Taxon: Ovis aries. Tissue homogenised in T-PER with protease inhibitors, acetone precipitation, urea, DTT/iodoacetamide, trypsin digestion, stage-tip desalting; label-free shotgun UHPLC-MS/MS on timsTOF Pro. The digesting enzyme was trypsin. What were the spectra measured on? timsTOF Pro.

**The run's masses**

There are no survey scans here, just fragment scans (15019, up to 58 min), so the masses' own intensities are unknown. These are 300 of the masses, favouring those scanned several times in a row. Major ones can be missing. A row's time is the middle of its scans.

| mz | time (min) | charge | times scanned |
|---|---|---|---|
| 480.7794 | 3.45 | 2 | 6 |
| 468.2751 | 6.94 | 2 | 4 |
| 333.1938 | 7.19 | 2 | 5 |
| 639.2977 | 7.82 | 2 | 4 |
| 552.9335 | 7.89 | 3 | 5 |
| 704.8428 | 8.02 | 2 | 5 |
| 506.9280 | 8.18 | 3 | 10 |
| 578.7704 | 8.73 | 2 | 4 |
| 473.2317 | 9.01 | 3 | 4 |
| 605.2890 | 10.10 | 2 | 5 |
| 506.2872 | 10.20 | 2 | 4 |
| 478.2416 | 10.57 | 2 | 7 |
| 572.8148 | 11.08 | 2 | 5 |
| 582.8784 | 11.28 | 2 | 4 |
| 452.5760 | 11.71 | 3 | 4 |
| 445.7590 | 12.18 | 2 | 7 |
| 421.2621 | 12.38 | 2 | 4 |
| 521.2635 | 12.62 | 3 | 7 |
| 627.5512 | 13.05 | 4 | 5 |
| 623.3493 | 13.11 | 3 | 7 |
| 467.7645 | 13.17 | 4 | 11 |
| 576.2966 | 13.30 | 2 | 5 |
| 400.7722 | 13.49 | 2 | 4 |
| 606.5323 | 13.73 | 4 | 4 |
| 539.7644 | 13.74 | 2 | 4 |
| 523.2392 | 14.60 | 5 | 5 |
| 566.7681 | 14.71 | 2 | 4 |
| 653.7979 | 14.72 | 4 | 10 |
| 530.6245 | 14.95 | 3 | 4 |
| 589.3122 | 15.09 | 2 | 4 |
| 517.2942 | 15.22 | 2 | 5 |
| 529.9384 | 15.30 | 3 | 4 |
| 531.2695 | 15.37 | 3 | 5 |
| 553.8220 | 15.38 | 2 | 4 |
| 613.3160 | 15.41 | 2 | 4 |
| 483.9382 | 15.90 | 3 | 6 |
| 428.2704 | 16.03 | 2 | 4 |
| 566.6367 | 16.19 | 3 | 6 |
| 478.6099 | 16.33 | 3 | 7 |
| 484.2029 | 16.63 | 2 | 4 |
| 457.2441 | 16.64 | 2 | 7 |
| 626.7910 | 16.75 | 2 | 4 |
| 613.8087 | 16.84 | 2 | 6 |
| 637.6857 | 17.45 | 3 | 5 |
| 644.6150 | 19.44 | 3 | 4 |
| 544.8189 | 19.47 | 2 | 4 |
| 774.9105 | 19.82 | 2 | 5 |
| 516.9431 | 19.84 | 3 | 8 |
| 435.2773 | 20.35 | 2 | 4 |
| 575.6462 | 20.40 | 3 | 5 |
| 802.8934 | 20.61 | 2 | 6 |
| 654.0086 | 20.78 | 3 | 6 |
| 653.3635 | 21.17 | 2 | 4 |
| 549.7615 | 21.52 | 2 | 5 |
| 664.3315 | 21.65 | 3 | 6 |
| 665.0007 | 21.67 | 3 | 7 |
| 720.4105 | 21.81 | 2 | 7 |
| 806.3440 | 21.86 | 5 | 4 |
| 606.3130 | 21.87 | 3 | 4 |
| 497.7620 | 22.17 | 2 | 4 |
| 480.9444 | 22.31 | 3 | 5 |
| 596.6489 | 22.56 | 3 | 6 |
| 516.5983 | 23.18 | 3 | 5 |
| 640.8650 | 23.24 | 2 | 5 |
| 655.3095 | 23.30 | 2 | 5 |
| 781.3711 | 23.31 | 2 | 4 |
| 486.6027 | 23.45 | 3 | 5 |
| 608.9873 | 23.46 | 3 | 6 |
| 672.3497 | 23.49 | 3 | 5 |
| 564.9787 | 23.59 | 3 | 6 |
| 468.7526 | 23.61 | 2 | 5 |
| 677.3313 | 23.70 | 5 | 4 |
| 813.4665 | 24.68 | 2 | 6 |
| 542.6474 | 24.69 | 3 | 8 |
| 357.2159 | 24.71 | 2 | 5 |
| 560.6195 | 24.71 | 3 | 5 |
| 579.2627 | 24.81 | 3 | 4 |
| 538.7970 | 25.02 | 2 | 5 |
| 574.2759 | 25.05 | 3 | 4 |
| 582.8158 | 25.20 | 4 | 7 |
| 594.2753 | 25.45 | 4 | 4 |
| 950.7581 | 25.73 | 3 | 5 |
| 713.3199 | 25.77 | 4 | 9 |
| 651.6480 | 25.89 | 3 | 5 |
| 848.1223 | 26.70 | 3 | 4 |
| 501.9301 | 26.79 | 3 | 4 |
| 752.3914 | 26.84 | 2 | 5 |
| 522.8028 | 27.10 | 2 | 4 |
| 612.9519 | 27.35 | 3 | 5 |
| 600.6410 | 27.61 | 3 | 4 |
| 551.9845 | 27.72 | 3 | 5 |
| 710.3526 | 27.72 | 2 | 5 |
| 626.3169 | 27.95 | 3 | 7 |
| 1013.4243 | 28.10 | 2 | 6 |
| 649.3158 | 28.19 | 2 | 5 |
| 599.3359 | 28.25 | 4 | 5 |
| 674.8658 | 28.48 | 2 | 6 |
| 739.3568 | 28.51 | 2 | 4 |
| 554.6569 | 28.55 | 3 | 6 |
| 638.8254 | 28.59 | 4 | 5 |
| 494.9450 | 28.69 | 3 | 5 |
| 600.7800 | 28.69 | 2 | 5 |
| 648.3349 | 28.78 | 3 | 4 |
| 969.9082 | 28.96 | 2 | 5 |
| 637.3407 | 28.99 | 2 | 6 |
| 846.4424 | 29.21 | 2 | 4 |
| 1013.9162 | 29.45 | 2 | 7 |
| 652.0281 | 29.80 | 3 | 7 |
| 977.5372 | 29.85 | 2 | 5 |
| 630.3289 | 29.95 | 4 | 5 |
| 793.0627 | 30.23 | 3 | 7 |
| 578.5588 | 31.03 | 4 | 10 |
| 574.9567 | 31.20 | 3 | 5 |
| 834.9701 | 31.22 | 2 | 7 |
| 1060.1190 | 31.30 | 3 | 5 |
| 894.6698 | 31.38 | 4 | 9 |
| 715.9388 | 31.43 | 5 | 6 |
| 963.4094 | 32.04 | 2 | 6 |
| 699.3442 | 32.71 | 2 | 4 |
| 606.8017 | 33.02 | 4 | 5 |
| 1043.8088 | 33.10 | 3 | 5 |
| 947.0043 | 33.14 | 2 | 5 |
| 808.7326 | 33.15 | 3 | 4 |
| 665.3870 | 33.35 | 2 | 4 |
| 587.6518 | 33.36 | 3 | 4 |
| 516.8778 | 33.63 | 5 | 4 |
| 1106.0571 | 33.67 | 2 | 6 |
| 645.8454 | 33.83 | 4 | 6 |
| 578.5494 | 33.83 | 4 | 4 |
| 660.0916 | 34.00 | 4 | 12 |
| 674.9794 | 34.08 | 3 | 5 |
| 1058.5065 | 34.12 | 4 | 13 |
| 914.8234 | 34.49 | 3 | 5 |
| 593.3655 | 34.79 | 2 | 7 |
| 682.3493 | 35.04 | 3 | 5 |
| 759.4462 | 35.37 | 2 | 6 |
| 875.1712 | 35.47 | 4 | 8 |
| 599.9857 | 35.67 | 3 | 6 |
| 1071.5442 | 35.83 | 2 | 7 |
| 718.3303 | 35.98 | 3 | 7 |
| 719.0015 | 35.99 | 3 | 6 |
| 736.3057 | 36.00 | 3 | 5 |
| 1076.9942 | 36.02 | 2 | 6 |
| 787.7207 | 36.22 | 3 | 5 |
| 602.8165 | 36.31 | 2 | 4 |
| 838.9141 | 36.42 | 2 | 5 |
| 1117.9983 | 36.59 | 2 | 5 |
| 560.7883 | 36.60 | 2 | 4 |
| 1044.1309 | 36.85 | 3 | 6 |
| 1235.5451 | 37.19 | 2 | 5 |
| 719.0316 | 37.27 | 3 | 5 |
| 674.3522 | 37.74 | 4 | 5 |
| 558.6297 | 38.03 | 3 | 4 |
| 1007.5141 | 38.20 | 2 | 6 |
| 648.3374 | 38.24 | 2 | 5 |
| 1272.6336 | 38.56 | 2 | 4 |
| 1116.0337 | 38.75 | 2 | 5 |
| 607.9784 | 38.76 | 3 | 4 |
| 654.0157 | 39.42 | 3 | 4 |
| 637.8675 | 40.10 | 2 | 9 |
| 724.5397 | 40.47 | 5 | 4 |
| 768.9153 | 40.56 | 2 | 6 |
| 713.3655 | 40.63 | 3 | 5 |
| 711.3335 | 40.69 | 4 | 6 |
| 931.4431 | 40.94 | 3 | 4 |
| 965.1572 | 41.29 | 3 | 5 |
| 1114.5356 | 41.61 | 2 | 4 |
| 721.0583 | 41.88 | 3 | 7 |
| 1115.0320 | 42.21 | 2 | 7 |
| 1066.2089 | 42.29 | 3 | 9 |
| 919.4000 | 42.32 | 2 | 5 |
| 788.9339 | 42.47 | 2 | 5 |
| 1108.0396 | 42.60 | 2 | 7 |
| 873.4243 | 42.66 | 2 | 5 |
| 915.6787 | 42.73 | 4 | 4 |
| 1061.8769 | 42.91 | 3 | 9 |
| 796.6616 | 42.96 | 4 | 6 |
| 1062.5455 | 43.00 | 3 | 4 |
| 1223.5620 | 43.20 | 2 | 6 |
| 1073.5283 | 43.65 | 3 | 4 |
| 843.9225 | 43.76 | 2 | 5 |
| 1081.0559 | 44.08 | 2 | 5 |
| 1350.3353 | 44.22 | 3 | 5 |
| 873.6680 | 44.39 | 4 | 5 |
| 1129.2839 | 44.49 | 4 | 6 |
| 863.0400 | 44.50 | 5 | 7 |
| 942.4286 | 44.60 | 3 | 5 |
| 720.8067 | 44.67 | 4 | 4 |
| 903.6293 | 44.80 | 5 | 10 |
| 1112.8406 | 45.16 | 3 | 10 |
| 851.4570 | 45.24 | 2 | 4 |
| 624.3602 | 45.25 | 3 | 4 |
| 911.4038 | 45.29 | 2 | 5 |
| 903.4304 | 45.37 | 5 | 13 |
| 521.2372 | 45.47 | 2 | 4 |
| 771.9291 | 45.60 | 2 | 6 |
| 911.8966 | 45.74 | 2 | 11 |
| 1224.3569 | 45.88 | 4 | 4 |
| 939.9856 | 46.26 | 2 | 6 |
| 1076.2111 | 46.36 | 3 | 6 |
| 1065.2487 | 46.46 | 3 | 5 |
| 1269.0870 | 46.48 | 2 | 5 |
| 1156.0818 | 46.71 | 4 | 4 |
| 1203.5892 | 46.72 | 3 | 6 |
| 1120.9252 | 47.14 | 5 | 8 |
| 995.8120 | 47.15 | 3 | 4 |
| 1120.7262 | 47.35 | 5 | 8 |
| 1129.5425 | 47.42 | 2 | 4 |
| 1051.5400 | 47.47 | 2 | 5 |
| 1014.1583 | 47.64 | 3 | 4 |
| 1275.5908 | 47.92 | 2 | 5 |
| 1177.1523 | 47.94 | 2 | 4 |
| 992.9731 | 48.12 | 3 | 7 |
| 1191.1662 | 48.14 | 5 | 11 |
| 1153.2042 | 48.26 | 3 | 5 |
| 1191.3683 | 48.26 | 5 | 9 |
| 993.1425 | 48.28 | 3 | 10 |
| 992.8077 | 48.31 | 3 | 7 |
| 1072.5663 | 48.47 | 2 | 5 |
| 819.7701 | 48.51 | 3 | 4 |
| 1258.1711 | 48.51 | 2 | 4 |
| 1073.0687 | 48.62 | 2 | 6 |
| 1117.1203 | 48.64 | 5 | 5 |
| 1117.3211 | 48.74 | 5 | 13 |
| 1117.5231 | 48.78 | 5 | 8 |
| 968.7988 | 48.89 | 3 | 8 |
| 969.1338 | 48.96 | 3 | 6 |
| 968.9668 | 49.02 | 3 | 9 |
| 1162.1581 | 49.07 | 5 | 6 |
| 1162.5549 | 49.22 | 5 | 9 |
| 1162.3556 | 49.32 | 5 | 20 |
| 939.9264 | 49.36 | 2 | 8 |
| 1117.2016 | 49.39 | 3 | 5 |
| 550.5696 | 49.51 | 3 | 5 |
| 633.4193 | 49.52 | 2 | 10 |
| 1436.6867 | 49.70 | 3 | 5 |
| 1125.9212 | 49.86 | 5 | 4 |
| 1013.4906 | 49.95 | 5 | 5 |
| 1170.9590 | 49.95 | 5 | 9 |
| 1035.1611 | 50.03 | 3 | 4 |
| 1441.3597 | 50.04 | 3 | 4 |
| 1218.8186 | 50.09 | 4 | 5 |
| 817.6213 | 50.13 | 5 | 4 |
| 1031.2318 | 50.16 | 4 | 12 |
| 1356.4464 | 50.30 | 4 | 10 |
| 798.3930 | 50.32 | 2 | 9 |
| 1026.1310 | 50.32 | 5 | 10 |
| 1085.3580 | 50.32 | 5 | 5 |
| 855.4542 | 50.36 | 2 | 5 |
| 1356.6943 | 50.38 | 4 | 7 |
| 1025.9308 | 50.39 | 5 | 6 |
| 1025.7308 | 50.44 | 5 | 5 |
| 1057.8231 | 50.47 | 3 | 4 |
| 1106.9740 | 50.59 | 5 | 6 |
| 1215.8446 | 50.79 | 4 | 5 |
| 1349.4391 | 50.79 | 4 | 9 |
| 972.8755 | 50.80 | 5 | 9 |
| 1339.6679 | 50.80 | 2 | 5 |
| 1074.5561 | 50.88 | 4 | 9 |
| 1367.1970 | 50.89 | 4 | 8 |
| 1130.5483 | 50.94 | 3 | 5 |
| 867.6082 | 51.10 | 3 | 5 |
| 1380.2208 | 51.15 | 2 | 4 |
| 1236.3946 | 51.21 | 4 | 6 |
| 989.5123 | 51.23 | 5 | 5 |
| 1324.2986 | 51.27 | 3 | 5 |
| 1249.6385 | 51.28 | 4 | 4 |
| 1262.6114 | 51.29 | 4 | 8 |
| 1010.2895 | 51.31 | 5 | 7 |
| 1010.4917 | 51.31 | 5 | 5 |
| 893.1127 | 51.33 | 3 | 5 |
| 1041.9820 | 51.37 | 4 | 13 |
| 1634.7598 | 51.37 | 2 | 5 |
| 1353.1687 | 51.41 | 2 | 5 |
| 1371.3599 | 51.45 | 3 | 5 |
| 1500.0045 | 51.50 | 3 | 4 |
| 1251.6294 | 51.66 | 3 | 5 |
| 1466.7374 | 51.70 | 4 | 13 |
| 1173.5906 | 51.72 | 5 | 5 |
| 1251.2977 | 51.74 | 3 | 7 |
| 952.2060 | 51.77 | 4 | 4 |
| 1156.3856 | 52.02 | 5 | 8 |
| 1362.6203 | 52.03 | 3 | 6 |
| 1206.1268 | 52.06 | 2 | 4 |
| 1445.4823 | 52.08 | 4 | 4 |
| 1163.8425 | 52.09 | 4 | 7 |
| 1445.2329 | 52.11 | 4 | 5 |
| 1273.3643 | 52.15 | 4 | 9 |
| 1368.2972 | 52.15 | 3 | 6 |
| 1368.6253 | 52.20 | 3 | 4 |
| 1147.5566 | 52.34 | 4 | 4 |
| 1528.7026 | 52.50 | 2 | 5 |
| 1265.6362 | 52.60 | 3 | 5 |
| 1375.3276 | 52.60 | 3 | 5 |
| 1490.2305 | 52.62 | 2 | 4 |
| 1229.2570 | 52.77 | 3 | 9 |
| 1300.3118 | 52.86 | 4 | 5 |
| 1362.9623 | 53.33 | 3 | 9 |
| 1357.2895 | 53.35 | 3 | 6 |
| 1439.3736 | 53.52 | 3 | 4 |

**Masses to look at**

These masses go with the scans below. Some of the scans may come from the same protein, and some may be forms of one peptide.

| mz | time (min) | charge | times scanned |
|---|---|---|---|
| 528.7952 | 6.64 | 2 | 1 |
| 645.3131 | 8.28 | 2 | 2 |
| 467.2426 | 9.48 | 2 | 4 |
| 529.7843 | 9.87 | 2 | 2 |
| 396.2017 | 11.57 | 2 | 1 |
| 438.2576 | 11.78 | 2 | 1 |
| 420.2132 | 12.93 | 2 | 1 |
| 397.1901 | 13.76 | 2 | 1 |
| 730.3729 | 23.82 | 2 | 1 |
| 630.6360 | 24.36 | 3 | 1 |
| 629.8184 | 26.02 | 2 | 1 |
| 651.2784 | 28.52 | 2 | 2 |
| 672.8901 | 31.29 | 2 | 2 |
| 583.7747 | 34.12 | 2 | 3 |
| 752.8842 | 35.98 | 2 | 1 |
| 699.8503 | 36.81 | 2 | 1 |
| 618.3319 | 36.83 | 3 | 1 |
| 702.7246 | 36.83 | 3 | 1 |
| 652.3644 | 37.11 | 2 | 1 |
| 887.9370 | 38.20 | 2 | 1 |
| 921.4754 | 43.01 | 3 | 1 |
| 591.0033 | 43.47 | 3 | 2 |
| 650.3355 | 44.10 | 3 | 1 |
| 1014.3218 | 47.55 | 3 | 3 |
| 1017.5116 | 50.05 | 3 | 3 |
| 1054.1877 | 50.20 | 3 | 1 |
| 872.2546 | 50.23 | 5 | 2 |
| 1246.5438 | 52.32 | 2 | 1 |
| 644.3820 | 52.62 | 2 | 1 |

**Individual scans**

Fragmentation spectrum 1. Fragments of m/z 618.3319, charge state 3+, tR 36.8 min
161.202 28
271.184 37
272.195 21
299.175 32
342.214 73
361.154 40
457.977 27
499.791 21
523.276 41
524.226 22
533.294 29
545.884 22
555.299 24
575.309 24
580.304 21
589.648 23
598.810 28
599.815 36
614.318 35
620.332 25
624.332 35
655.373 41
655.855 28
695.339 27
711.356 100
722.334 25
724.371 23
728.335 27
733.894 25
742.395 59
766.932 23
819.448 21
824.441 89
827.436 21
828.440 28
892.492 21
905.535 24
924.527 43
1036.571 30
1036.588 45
Potential peptides:
- AGAGLSSLC[Carbamidomethyl]LVLSTRPHN	probable
From: DDAH family member 2, ADMA-independent (DDAH2, A0AC11DCP5)
Assignments: 299.175 = internal GAGL; 361.154 = internal SLC[Carbamidomethyl]; 523.276 = y4; 598.810 = y10^2; 624.332 = y5; 711.356 = y6; 742.395 = y13^2; 824.441 = y7; 827.436 = y15^2; 1036.588 = y9

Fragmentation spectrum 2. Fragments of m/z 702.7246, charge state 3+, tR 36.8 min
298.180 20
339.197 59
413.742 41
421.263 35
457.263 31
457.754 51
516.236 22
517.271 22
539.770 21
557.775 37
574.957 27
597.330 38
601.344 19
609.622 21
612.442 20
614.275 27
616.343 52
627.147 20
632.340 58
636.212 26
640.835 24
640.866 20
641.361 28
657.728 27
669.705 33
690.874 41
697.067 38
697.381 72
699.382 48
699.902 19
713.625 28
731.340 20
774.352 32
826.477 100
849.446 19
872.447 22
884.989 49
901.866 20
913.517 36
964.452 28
Potential peptides:
- [Gln->pyro-Glu]-QKVQELQDKLSPLAQELR	probable
From: Apolipoprotein A-I (APOA1, P15497, Bos taurus), a common contaminant
Assignments: 339.197 = b3; 413.742 = y7^2; 457.263 = y8^2; 597.330 = b10^2; 616.343 = y5; 632.340 = b11-NH3^2; 640.835 = b11^2; 690.874 = y12-NH3^2; 699.382 = y12^2; 826.477 = y7; 913.517 = y8

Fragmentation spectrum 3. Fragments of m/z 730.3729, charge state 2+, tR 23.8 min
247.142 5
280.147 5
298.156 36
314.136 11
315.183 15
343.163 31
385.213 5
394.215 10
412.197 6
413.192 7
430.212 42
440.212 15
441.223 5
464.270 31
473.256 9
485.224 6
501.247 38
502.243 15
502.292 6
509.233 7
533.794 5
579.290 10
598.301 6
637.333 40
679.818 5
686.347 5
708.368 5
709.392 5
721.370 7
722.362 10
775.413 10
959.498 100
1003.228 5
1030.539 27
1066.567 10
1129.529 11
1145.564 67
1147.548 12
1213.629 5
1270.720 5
Potential peptides:
- WKDAPSPVDAAFR	secure
From: Hemopexin (HPX, A0AC11BH07)
Assignments: 298.156 = b2-NH3; 315.183 = b2; 412.197 = b3-H2O; 430.212 = b3; 473.256 = a4; 501.247 = b4; 579.290 = y5; 598.301 = b5; 637.333 = y12^2; 721.370 = prec-H2O^2; 775.413 = y7; 959.498 = y9; 1030.539 = y10; 1145.564 = y11

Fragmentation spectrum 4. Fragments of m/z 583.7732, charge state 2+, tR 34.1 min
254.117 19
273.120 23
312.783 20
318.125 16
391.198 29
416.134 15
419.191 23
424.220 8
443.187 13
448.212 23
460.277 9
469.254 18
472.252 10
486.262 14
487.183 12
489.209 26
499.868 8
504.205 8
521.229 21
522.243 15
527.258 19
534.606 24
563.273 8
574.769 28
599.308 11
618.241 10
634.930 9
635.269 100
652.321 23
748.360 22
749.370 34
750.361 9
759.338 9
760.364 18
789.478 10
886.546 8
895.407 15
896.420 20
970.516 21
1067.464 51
Potential peptides:
- VGDFLNWC[Carbamidomethyl]R	secure
From: Bone marrow stromal cell antigen 1 (BST1, A0AC11DJU2)
Assignments: 254.117 = b3-H2O; 318.125 = y2-NH3; 391.198 = a4; 419.191 = b4; 448.212 = y6^2; 504.205 = y3-NH3; 521.229 = y3; 574.769 = prec-H2O^2; 618.241 = y4-NH3; 635.269 = y4; 748.360 = y5; 895.407 = y6; 1067.464 = y8

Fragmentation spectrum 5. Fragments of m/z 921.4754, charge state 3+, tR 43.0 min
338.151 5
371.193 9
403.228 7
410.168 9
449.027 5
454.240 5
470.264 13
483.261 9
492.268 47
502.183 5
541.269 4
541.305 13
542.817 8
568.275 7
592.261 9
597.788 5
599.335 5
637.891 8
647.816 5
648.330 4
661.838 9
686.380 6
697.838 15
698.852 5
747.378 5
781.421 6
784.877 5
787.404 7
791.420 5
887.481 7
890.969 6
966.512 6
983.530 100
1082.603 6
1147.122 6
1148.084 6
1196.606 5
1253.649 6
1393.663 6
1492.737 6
Potential peptides:
- GAEIVADTFRDFAVSTVPVTSSSHLR	probable
From: DDAH family member 2, ADMA-independent (DDAH2, A0AC11DCP5)
Assignments: 371.193 = b4; 470.264 = b5; 483.261 = y9-H2O^2; 492.268 = y9^2; 541.305 = b6; 599.335 = y5; 787.404 = y7; 966.512 = y9-NH3; 983.530 = y9; 1082.603 = y10; 1196.606 = y22^2; 1253.649 = y12-NH3; 1393.663 = b13; 1492.737 = b14

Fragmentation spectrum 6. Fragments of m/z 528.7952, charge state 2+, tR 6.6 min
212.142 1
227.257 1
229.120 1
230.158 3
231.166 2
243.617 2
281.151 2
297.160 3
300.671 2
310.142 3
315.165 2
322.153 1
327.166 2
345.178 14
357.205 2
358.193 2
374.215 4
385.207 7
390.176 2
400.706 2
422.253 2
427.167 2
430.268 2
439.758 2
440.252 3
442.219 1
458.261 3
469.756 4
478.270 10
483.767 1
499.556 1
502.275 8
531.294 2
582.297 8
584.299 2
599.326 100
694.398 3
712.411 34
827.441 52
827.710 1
Potential peptides:
- TKDLPQAQR	secure
From: Hemopexin (HPX, A0AC11BH07)
Assignments: 212.142 = b2-H2O; 229.120 = internal DL; 327.166 = b3-H2O; 345.178 = b3; 374.215 = y3; 430.268 = a4; 440.252 = b4-H2O; 458.261 = b4; 469.756 = y8-NH3^2; 478.270 = y8^2; 502.275 = y4; 582.297 = y5-NH3; 599.326 = y5; 712.411 = y6; 827.441 = y7

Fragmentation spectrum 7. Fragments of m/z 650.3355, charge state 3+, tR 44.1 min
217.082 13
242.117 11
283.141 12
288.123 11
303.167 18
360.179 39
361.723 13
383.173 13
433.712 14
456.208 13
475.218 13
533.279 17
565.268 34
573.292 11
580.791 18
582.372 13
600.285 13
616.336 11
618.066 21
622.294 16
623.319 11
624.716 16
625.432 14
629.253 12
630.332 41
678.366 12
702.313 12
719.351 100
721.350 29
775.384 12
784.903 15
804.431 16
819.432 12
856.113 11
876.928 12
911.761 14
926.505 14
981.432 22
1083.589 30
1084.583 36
Potential peptides:
- [Acetyl]-AQVLRGTVTDFPGFNER	probable
From: Annexin (JEQ12_017167, A0A6P3TEE5)
Assignments: 242.117 = b2; 283.141 = y4^2; 360.179 = y6^2; 433.712 = y7^2; 533.279 = b10-H2O^2; 565.268 = y4; 622.294 = y5; 702.313 = y6-NH3; 719.351 = y6; 981.432 = y8; 1083.589 = b10; 1084.583 = b10 isotope

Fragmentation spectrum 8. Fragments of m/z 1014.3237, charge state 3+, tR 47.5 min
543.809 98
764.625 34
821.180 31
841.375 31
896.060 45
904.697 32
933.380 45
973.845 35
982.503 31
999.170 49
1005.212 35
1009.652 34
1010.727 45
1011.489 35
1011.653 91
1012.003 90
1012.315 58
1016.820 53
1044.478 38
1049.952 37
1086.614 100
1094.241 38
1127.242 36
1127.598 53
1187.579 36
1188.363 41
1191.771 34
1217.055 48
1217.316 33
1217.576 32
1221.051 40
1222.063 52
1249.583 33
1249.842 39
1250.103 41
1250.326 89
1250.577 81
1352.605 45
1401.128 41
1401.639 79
Potential peptides: unidentified

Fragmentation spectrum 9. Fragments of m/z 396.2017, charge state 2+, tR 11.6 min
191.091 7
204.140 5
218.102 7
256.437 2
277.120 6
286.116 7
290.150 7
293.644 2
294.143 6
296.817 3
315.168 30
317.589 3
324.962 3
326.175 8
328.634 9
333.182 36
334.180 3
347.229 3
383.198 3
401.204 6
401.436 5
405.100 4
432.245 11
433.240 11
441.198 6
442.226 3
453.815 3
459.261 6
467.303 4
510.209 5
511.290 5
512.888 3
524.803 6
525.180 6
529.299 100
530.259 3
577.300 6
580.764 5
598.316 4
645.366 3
Potential peptides:
- FDPVEGK	probable
From: Hemopexin (HPX, A0AC11BH07)
Assignments: 315.168 = y3-H2O; 333.182 = y3; 432.245 = y4; 441.198 = internal DPVE; 511.290 = y5-H2O; 529.299 = y5

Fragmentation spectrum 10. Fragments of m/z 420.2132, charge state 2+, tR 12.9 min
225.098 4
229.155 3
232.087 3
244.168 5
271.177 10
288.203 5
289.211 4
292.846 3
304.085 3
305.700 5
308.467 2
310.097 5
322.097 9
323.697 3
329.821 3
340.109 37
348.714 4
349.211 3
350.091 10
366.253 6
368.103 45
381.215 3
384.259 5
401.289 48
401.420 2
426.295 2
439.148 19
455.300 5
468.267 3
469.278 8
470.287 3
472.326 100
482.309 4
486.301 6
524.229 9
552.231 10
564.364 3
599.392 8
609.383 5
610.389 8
Potential peptides:
- C[Pyro-carbamidomethyl]SHALIR	probable
From: DDAH family member 2, ADMA-independent (DDAH2, A0AC11DCP5)
Assignments: 225.098 = internal SH; 271.177 = y2-NH3; 288.203 = y2; 340.109 = a3; 348.714 = y6^2; 350.091 = b3-H2O; 368.103 = b3; 384.259 = y3-NH3; 401.289 = y3; 439.148 = b4; 455.300 = y4-NH3; 472.326 = y4; 524.229 = a5; 552.231 = b5; 609.383 = y5

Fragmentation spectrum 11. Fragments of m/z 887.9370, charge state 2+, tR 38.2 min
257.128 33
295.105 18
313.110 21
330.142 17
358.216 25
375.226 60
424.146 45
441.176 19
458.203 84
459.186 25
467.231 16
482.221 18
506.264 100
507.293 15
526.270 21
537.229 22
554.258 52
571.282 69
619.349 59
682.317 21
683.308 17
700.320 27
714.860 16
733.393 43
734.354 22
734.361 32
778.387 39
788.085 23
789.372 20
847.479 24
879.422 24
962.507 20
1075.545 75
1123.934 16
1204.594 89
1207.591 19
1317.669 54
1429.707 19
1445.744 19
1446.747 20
Potential peptides:
- SNQQLENDLNIMDIK	secure
From: IQ motif containing GTPase activating protein 1 (IQGAP1, A0AC11C1R8)
Assignments: 313.110 = b3-NH3; 330.142 = b3; 375.226 = y3; 441.176 = b4-NH3; 458.203 = b4; 506.264 = y4; 554.258 = b5-NH3; 571.282 = b5; 619.349 = y5; 682.317 = b6-H2O; 683.308 = b6-NH3; 700.320 = b6; 714.860 = y12-NH3^2; 733.393 = y6; 778.387 = y13-H2O^2; 879.422 = prec-NH3^2; 1075.545 = y9; 1204.594 = y10; 1317.669 = y11; 1445.744 = y12; 1446.747 = y12 isotope

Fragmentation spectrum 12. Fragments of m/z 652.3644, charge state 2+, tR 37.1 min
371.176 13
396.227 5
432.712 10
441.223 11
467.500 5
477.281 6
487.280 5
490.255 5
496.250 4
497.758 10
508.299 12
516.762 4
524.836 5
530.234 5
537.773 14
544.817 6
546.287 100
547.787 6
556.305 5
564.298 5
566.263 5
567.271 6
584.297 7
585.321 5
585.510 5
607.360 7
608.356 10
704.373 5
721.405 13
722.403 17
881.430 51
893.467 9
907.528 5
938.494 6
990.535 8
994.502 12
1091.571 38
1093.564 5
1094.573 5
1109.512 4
Potential peptides:
- LVPLC[Carbamidomethyl]NVLYGR	secure
From: Bone marrow stromal cell antigen 1 (BST1, A0AC11DJU2)
Assignments: 371.176 = internal PLC[Carbamidomethyl]; 432.712 = y7-NH3^2; 441.223 = y7^2; 497.758 = y8^2; 537.773 = y9-NH3^2; 546.287 = y9^2; 607.360 = y5; 704.373 = y6-NH3; 721.405 = y6; 881.430 = y7; 994.502 = y8; 1091.571 = y9

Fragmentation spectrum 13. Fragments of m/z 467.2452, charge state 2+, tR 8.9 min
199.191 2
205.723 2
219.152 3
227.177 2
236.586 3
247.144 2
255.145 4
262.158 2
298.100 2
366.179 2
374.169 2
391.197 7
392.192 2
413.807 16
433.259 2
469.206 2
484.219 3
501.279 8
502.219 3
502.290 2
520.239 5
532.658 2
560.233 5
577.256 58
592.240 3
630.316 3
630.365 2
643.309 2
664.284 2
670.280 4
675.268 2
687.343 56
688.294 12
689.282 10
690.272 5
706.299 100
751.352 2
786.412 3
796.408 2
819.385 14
Potential peptides:
- FVGETQPR	secure
From: Deoxynucleoside triphosphate triphosphohydrolase SAMHD1 (JEQ12_004615, A0A6P3TYP9)
Assignments: 219.152 = a2; 247.144 = b2; 255.145 = y2-NH3; 501.279 = y4; 630.316 = y5; 687.343 = y6; 786.412 = y7
Likely interfering peptide: LLEGEESR (2+), giving 227.177 = b2; 391.197 = y3; 520.239 = y4; 577.256 = y5; 706.299 = y6; 819.385 = y7

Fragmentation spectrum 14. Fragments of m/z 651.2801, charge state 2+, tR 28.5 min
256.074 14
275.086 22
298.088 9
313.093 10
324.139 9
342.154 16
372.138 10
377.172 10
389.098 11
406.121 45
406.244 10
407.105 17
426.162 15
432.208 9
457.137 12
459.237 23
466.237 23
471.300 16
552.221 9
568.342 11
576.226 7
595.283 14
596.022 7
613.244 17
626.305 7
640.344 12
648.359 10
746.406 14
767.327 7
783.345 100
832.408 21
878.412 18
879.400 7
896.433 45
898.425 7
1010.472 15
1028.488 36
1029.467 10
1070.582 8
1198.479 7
Potential peptides:
- NC[Carbamidomethyl]MLGMEFSGR	secure
From: Fatty acid synthase (FASN, A0AC11CTH7)
Assignments: 389.098 = b3-NH3; 406.121 = b3; 466.237 = y4; 576.226 = b5; 595.283 = y5; 783.345 = y7; 878.412 = y8-H2O; 879.400 = y8-NH3; 896.433 = y8

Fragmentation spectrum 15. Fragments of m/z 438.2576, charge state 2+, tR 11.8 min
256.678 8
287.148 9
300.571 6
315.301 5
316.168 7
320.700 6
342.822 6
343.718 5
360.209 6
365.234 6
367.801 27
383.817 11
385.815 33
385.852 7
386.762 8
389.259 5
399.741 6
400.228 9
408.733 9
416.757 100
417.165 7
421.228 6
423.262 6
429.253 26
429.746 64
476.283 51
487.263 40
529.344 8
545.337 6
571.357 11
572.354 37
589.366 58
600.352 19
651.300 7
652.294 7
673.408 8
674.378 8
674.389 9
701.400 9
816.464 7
Potential peptides:
- [Carbamyl]-SRLSITR	favoured
- [Carbamyl]-SRISITR	outside chance
From: Ig-like domain-containing protein (JEQ12_008129, A0A835ZYS5), if the peptide is right
Assignments (best match): 287.148 = b2; 400.228 = b3; 429.253 = prec-H2O^2; 429.746 = prec-NH3^2; 476.283 = y4; 487.263 = b4; 571.357 = y5-H2O; 572.354 = a5; 589.366 = y5; 600.352 = b5; 701.400 = b6

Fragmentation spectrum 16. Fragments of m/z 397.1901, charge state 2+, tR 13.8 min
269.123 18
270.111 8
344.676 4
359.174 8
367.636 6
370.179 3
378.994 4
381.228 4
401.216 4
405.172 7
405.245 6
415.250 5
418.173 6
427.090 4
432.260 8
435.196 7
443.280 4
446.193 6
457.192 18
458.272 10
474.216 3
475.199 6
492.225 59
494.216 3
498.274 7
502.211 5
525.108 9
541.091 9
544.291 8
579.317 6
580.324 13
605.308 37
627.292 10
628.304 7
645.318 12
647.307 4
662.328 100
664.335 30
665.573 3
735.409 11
Potential peptides:
- MGLGMER	secure
From: Heterogeneous nuclear ribonucleoprotein M (HNRNPM, A0AC11BMU7)
Assignments: 359.174 = b4; 418.173 = y3-NH3; 435.196 = y3; 474.216 = y4-H2O; 475.199 = y4-NH3; 492.225 = y4; 605.308 = y5; 662.328 = y6

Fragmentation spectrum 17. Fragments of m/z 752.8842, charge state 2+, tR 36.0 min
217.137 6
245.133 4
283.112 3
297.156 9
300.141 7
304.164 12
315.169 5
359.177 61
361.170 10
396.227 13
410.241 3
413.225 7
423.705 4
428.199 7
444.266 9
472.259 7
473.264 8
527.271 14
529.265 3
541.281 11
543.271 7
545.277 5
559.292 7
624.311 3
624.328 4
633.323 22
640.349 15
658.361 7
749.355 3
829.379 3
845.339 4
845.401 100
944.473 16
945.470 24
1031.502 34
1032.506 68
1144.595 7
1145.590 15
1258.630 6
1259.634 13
Potential peptides: no peptide assigned
Part of the spectrum fits: MINLSVPDTIDER (2+), giving 245.133 = b2; 304.164 = y2; 359.177 = b3; 472.259 = b4; 559.292 = b5; 633.323 = y5; 658.361 = b6; 845.401 = y7; 944.473 = y8; 1031.502 = y9; 1258.630 = y11

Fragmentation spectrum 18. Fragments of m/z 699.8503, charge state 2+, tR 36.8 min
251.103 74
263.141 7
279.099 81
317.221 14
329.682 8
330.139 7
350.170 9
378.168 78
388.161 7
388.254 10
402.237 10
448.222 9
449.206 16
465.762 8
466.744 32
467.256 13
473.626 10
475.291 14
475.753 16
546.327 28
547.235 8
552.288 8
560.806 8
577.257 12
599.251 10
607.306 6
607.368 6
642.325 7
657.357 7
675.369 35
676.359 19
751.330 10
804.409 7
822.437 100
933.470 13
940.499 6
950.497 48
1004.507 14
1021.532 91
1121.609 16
Potential peptides:
- DYVAQFEASALGK	secure
From: Apolipoprotein A-I (APOA1, P15497, Bos taurus), a common contaminant
Assignments: 251.103 = a2; 263.141 = internal YV; 279.099 = b2; 317.221 = y3; 350.170 = a3; 378.168 = b3; 388.254 = y4; 449.206 = b4; 466.744 = y9-H2O^2; 475.291 = y5; 475.753 = y9^2; 546.327 = y6; 552.288 = y11-NH3^2; 560.806 = y11^2; 577.257 = b5; 657.357 = y7-H2O; 675.369 = y7; 822.437 = y8; 933.470 = y9-NH3; 950.497 = y9; 1004.507 = y10-NH3; 1021.532 = y10

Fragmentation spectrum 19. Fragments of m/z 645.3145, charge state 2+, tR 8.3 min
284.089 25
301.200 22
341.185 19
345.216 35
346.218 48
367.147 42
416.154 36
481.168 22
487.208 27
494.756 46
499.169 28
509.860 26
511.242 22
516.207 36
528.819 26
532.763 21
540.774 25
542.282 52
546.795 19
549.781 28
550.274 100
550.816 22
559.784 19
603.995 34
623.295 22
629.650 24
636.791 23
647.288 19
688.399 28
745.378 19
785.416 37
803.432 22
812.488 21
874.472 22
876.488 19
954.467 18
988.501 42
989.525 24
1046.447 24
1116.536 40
Potential peptides:
- [Acetyl]-MQNADSQKTPK	secure
From: Deoxynucleoside triphosphate triphosphohydrolase SAMHD1 (JEQ12_004615, A0A6P3TYP9)
Assignments: 345.216 = y3; 416.154 = b3; 494.756 = y9^2; 549.781 = y10-H2O^2; 550.274 = y10-NH3^2; 636.791 = prec-NH3^2; 688.399 = y6; 785.416 = y7-H2O; 803.432 = y7; 874.472 = y8; 988.501 = y9; 1046.447 = b9

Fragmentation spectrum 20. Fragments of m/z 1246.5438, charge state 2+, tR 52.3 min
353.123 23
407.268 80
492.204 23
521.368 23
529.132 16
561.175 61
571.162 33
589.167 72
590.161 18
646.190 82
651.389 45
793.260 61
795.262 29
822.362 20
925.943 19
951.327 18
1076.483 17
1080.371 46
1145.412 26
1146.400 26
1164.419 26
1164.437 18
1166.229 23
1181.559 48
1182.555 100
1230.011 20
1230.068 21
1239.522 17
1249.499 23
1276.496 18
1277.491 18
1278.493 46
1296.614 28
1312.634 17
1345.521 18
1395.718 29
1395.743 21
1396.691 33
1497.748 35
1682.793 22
Potential peptides:
- C[Carbamidomethyl]SDGWGFDATTLDEDGNMLFLK	uncertain
From: Hemopexin (HPX, A0AC11BH07), if the peptide is right
Assignments: 407.268 = y3; 651.389 = y5; 1181.559 = y10; 1682.793 = y15

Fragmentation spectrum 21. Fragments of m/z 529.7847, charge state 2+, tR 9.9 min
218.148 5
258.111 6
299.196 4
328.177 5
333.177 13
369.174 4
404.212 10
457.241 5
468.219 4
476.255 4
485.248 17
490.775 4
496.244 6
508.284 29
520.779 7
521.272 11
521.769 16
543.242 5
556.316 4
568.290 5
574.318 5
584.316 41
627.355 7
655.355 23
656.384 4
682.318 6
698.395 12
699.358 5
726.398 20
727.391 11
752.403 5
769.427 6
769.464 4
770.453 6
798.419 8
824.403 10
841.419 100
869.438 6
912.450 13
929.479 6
Potential peptides:
- [Carbamyl]-VRGEVAADAK	probable
From: Galectin (JEQ12_015116, A0A836ABE0)
Assignments: 218.148 = y2; 258.111 = internal AAD; 328.177 = b6^2; 333.177 = y3; 404.212 = y4; 457.241 = y5-H2O; 468.219 = b4-NH3; 485.248 = b4; 520.779 = prec-H2O^2; 521.272 = prec-NH3^2; 556.316 = y6-H2O; 574.318 = y6; 584.316 = b5; 627.355 = a6; 655.355 = b6; 698.395 = a7; 726.398 = b7; 824.403 = b8-NH3; 841.419 = b8; 912.450 = b9

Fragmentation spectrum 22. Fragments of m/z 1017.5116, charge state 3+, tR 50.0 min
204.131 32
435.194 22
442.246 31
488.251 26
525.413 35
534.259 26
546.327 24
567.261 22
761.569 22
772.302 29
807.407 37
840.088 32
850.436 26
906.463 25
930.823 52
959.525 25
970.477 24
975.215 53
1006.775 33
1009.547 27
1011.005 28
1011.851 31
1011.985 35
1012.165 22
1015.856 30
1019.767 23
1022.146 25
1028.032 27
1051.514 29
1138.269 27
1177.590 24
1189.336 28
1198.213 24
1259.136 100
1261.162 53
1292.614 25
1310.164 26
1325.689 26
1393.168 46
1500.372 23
Potential peptides:
- DFATVYVEAIKDSGRDYVAQFEASALGK	uncertain
From: Apolipoprotein A-I (APOA1, P15497, Bos taurus), a common contaminant, if the peptide is right
Assignments: 204.131 = y2; 435.194 = b4; 534.259 = b5; 546.327 = y6; 906.463 = y25^3; 1011.851 = prec-NH3^3; 1028.032 = y19^2; 1177.590 = y22^2; 1259.136 = y23^2

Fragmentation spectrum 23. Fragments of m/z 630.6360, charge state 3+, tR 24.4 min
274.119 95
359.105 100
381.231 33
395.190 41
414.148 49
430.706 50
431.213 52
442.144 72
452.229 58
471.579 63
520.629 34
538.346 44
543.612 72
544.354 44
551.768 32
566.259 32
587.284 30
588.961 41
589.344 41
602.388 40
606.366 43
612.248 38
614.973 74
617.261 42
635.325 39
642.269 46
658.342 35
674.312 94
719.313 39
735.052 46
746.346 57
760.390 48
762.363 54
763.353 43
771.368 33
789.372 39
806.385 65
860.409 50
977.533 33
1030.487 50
Potential peptides:
- [Gln->pyro-Glu]-QC[Carbamidomethyl]STSKLLEAC[Carbamidomethyl]TFHKP	probable
From: Transferrin (TF, A0AC11C3B4)
Assignments: 359.105 = b3; 381.231 = y3; 395.190 = y6^2; 430.706 = y7^2; 442.144 = b4-H2O; 551.768 = y9^2; 746.346 = b13-H2O^2; 771.368 = y6-H2O; 789.372 = y6; 860.409 = y7; 1030.487 = b9

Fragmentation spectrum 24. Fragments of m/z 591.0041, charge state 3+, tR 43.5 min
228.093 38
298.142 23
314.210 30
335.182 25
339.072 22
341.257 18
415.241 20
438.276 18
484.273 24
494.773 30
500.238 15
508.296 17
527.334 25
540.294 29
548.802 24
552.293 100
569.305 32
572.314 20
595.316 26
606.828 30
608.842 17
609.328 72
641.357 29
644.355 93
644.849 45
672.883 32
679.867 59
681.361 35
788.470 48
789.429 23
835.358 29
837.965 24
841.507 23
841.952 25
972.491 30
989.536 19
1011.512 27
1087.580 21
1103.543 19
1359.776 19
Potential peptides:
- VSILAAIDEASKKLNAQ	probable
From: Apolipoprotein A-I (APOA1, P15497, Bos taurus), a common contaminant
Assignments: 314.210 = internal SIL; 494.773 = y9^2; 552.293 = y10^2; 608.842 = y11^2; 644.355 = y12^2; 679.867 = y13^2; 788.470 = y7; 841.507 = y8-H2O

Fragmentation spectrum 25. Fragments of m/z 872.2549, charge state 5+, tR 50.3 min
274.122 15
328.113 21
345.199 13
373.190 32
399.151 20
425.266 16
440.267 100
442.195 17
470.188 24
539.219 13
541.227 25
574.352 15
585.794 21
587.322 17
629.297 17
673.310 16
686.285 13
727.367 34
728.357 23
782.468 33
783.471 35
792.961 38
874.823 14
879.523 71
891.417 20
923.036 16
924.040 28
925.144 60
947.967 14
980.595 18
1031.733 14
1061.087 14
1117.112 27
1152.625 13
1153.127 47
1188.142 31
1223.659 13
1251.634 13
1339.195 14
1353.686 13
Potential peptides:
- AMAVLTDHPYASLTLPDDAAADC[Carbamidomethyl]LFLRPGQPGLPPFLLHR	probable
From: DDAH family member 2, ADMA-independent (DDAH2, A0AC11DCP5)
Assignments: 274.122 = b3; 328.113 = internal PDD; 373.190 = b4; 399.151 = internal PDDA; 425.266 = y3; 440.267 = y7^2; 470.188 = internal PDDAA; 541.227 = internal PDDAAA; 587.322 = b6; 629.297 = b12^2; 727.367 = b14-H2O^2; 782.468 = y6; 792.961 = y14^2; 879.523 = y7; 923.036 = y16^2; 925.144 = y25^3; 1117.112 = y19^2; 1152.625 = y20^2; 1188.142 = y21^2; 1223.659 = y22^2

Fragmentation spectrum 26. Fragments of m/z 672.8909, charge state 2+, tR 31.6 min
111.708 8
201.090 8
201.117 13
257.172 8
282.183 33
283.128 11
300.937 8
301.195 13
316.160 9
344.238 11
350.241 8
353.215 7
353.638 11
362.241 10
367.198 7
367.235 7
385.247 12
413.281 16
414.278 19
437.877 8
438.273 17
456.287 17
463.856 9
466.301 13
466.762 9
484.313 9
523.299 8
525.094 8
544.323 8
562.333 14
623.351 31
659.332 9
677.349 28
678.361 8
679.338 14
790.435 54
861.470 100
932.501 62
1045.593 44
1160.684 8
Potential peptides:
- VSILAAIDEASKK	secure
From: Apolipoprotein A-I (APOA1, P15497, Bos taurus), a common contaminant
Assignments: 282.183 = b3-H2O; 362.241 = y3; 385.247 = internal SILA; 413.281 = b4; 466.301 = b5-H2O; 466.762 = y9^2; 484.313 = b5; 523.299 = y10^2; 623.351 = y12^2; 659.332 = y6-H2O; 677.349 = y6; 790.435 = y7; 861.470 = y8; 932.501 = y9; 1045.593 = y10

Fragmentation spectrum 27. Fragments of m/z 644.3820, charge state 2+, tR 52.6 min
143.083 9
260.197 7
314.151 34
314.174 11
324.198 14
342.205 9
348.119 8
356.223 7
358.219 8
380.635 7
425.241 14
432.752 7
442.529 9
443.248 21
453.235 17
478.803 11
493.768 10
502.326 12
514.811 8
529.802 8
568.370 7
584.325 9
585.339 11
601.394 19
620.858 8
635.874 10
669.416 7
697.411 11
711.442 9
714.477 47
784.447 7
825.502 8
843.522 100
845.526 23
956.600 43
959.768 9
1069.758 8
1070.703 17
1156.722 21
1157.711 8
Potential peptides:
- MSLLELVEILK	secure
From: Myosin IC (MYO1C, A0AC11BHL6)
Assignments: 260.197 = y2; 314.151 = b3-H2O; 342.205 = internal ELV; 443.248 = internal SLLE; 478.803 = y8^2; 502.326 = y4; 601.394 = y5; 635.874 = prec-NH3^2; 714.477 = y6; 825.502 = y7-H2O; 843.522 = y7; 956.600 = y8; 1156.722 = y10

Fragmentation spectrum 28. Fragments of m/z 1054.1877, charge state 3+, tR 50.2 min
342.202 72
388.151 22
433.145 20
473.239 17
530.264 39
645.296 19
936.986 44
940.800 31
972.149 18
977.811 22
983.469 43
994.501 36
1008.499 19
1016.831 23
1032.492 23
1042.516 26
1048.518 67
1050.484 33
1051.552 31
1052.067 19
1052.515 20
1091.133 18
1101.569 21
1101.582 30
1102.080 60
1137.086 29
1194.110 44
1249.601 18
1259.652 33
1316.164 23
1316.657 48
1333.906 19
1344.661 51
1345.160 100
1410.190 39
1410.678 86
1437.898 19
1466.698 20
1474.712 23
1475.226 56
Potential peptides:
- IVEMGDENATLDGTDVLFTGREFFVGLSK	probable
From: DDAH family member 2, ADMA-independent (DDAH2, A0AC11DCP5)
Assignments: 342.202 = b3; 473.239 = b4; 530.264 = b5; 645.296 = b6; 936.986 = y17^2; 983.469 = y27^3; 994.501 = y18^2; 1048.518 = prec-NH3^3; 1101.582 = y20^2; 1102.080 = y20^2 isotope; 1137.086 = y21^2; 1194.110 = y22^2; 1316.164 = y24^2; 1316.657 = y24^2 isotope; 1344.661 = y25^2; 1345.160 = y25^2 isotope; 1410.190 = y26^2; 1474.712 = y27^2; 1475.226 = y27^2 isotope

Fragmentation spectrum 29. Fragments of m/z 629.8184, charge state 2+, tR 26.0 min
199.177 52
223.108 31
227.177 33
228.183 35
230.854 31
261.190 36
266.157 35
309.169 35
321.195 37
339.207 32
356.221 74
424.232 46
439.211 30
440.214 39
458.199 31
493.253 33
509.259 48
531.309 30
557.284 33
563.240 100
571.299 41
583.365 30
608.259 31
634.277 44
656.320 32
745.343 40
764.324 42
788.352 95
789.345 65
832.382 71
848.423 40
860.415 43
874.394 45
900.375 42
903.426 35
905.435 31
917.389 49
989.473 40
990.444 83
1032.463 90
Potential peptides:
- LLEAC[Carbamidomethyl]TFHK[Carbamyl]P	probable
From: Transferrin (TF, A0AC11C3B4)
Assignments: 227.177 = b2; 356.221 = b3; 424.232 = y3; 557.284 = internal TFHK[Carbamyl]; 571.299 = y4; 832.382 = y6; 903.426 = y7; 1032.463 = y8

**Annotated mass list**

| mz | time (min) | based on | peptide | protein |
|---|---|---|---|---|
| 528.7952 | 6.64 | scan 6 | TKDLPQAQR | HPX |
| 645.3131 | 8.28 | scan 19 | [Acetyl]-MQNADSQKTPK | Deoxynucleoside triphosphate triphosphohydrolase SAMHD1 (A0A6P3TYP9) |
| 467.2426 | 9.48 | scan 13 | FVGETQPR | Deoxynucleoside triphosphate triphosphohydrolase SAMHD1 (A0A6P3TYP9) |
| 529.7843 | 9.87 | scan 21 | [Carbamyl]-VRGEVAADAK | Galectin (A0A836ABE0) |
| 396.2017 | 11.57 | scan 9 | FDPVEGK | HPX |
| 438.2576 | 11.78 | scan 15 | [Carbamyl]-SRLSITR (uncertain) | Ig-like domain-containing protein (A0A835ZYS5), if the peptide is right |
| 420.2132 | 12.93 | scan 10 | C[Pyro-carbamidomethyl]SHALIR | DDAH2 |
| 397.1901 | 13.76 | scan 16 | MGLGMER | HNRNPM |
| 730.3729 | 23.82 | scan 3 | WKDAPSPVDAAFR | HPX |
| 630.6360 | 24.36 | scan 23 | [Gln->pyro-Glu]-QC[Carbamidomethyl]STSKLLEAC[Carbamidomethyl]TFHKP | Transferrin (A0AC11C3B4) |
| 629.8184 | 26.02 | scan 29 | LLEAC[Carbamidomethyl]TFHK[Carbamyl]P | Transferrin (A0AC11C3B4) |
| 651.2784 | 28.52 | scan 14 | NC[Carbamidomethyl]MLGMEFSGR | FASN |
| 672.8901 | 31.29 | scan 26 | VSILAAIDEASKK | APOA1 of Bos taurus, a contaminant |
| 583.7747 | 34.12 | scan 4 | VGDFLNWC[Carbamidomethyl]R | BST1 |
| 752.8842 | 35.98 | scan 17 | unknown | - |
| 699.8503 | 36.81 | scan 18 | DYVAQFEASALGK | APOA1 of Bos taurus, a contaminant |
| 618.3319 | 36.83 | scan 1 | AGAGLSSLC[Carbamidomethyl]LVLSTRPHN | DDAH2 |
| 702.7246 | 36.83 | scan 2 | [Gln->pyro-Glu]-QKVQELQDKLSPLAQELR | APOA1 of Bos taurus, a contaminant |
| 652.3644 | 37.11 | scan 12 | LVPLC[Carbamidomethyl]NVLYGR | BST1 |
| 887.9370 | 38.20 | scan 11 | SNQQLENDLNIMDIK | IQGAP1 |
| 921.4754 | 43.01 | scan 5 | GAEIVADTFRDFAVSTVPVTSSSHLR | DDAH2 |
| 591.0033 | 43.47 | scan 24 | VSILAAIDEASKKLNAQ | APOA1 of Bos taurus, a contaminant |
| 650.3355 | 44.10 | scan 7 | [Acetyl]-AQVLRGTVTDFPGFNER | Annexin (A0A6P3TEE5) |
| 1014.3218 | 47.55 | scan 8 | unknown | - |
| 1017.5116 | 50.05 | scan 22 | DFATVYVEAIKDSGRDYVAQFEASALGK (uncertain) | APOA1 of Bos taurus, a contaminant, if the peptide is right |
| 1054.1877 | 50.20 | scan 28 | IVEMGDENATLDGTDVLFTGREFFVGLSK | DDAH2 |
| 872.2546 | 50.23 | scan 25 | AMAVLTDHPYASLTLPDDAAADC[Carbamidomethyl]LFLRPGQPGLPPFLLHR | DDAH2 |
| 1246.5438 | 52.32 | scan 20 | C[Carbamidomethyl]SDGWGFDATTLDEDGNMLFLK (uncertain) | HPX, if the peptide is right |
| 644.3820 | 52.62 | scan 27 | MSLLELVEILK | MYO1C |

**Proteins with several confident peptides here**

- Scans 1, 5, 10, 25 and 28: 5 peptides of DDAH family member 2, ADMA-independent (DDAH2, A0AC11DCP5). These scans cover residues 11-17, 114-142, 148-173, 224-263 and 294-311 of its 311 residues.
- Scans 2, 18, 24 and 26: 4 peptides of Apolipoprotein A-I (APOA1, P15497, Bos taurus), a common contaminant. These scans cover residues 51-63, 155-172 and 249-265 of its 265 residues. Scan 22 may belong here too.
- Scans 3, 6 and 9: 3 peptides of Hemopexin (HPX, A0AC11BH07). These scans cover residues 92-104, 210-216 and 438-446 of its 459 residues. Scan 20 may belong here too.
- Scans 4 and 12: 2 peptides of Bone marrow stromal cell antigen 1 (BST1, A0AC11DJU2). These scans cover residues 130-149 of its 320 residues.
- Scans 13 and 19: 2 peptides of Deoxynucleoside triphosphate triphosphohydrolase SAMHD1 (JEQ12_004615, A0A6P3TYP9). These scans cover residues 1-11 and 445-452 of its 609 residues.
- Scans 23 and 29: 2 peptides of Transferrin (TF, A0AC11C3B4). These scans cover residues 689-704 of its 704 residues.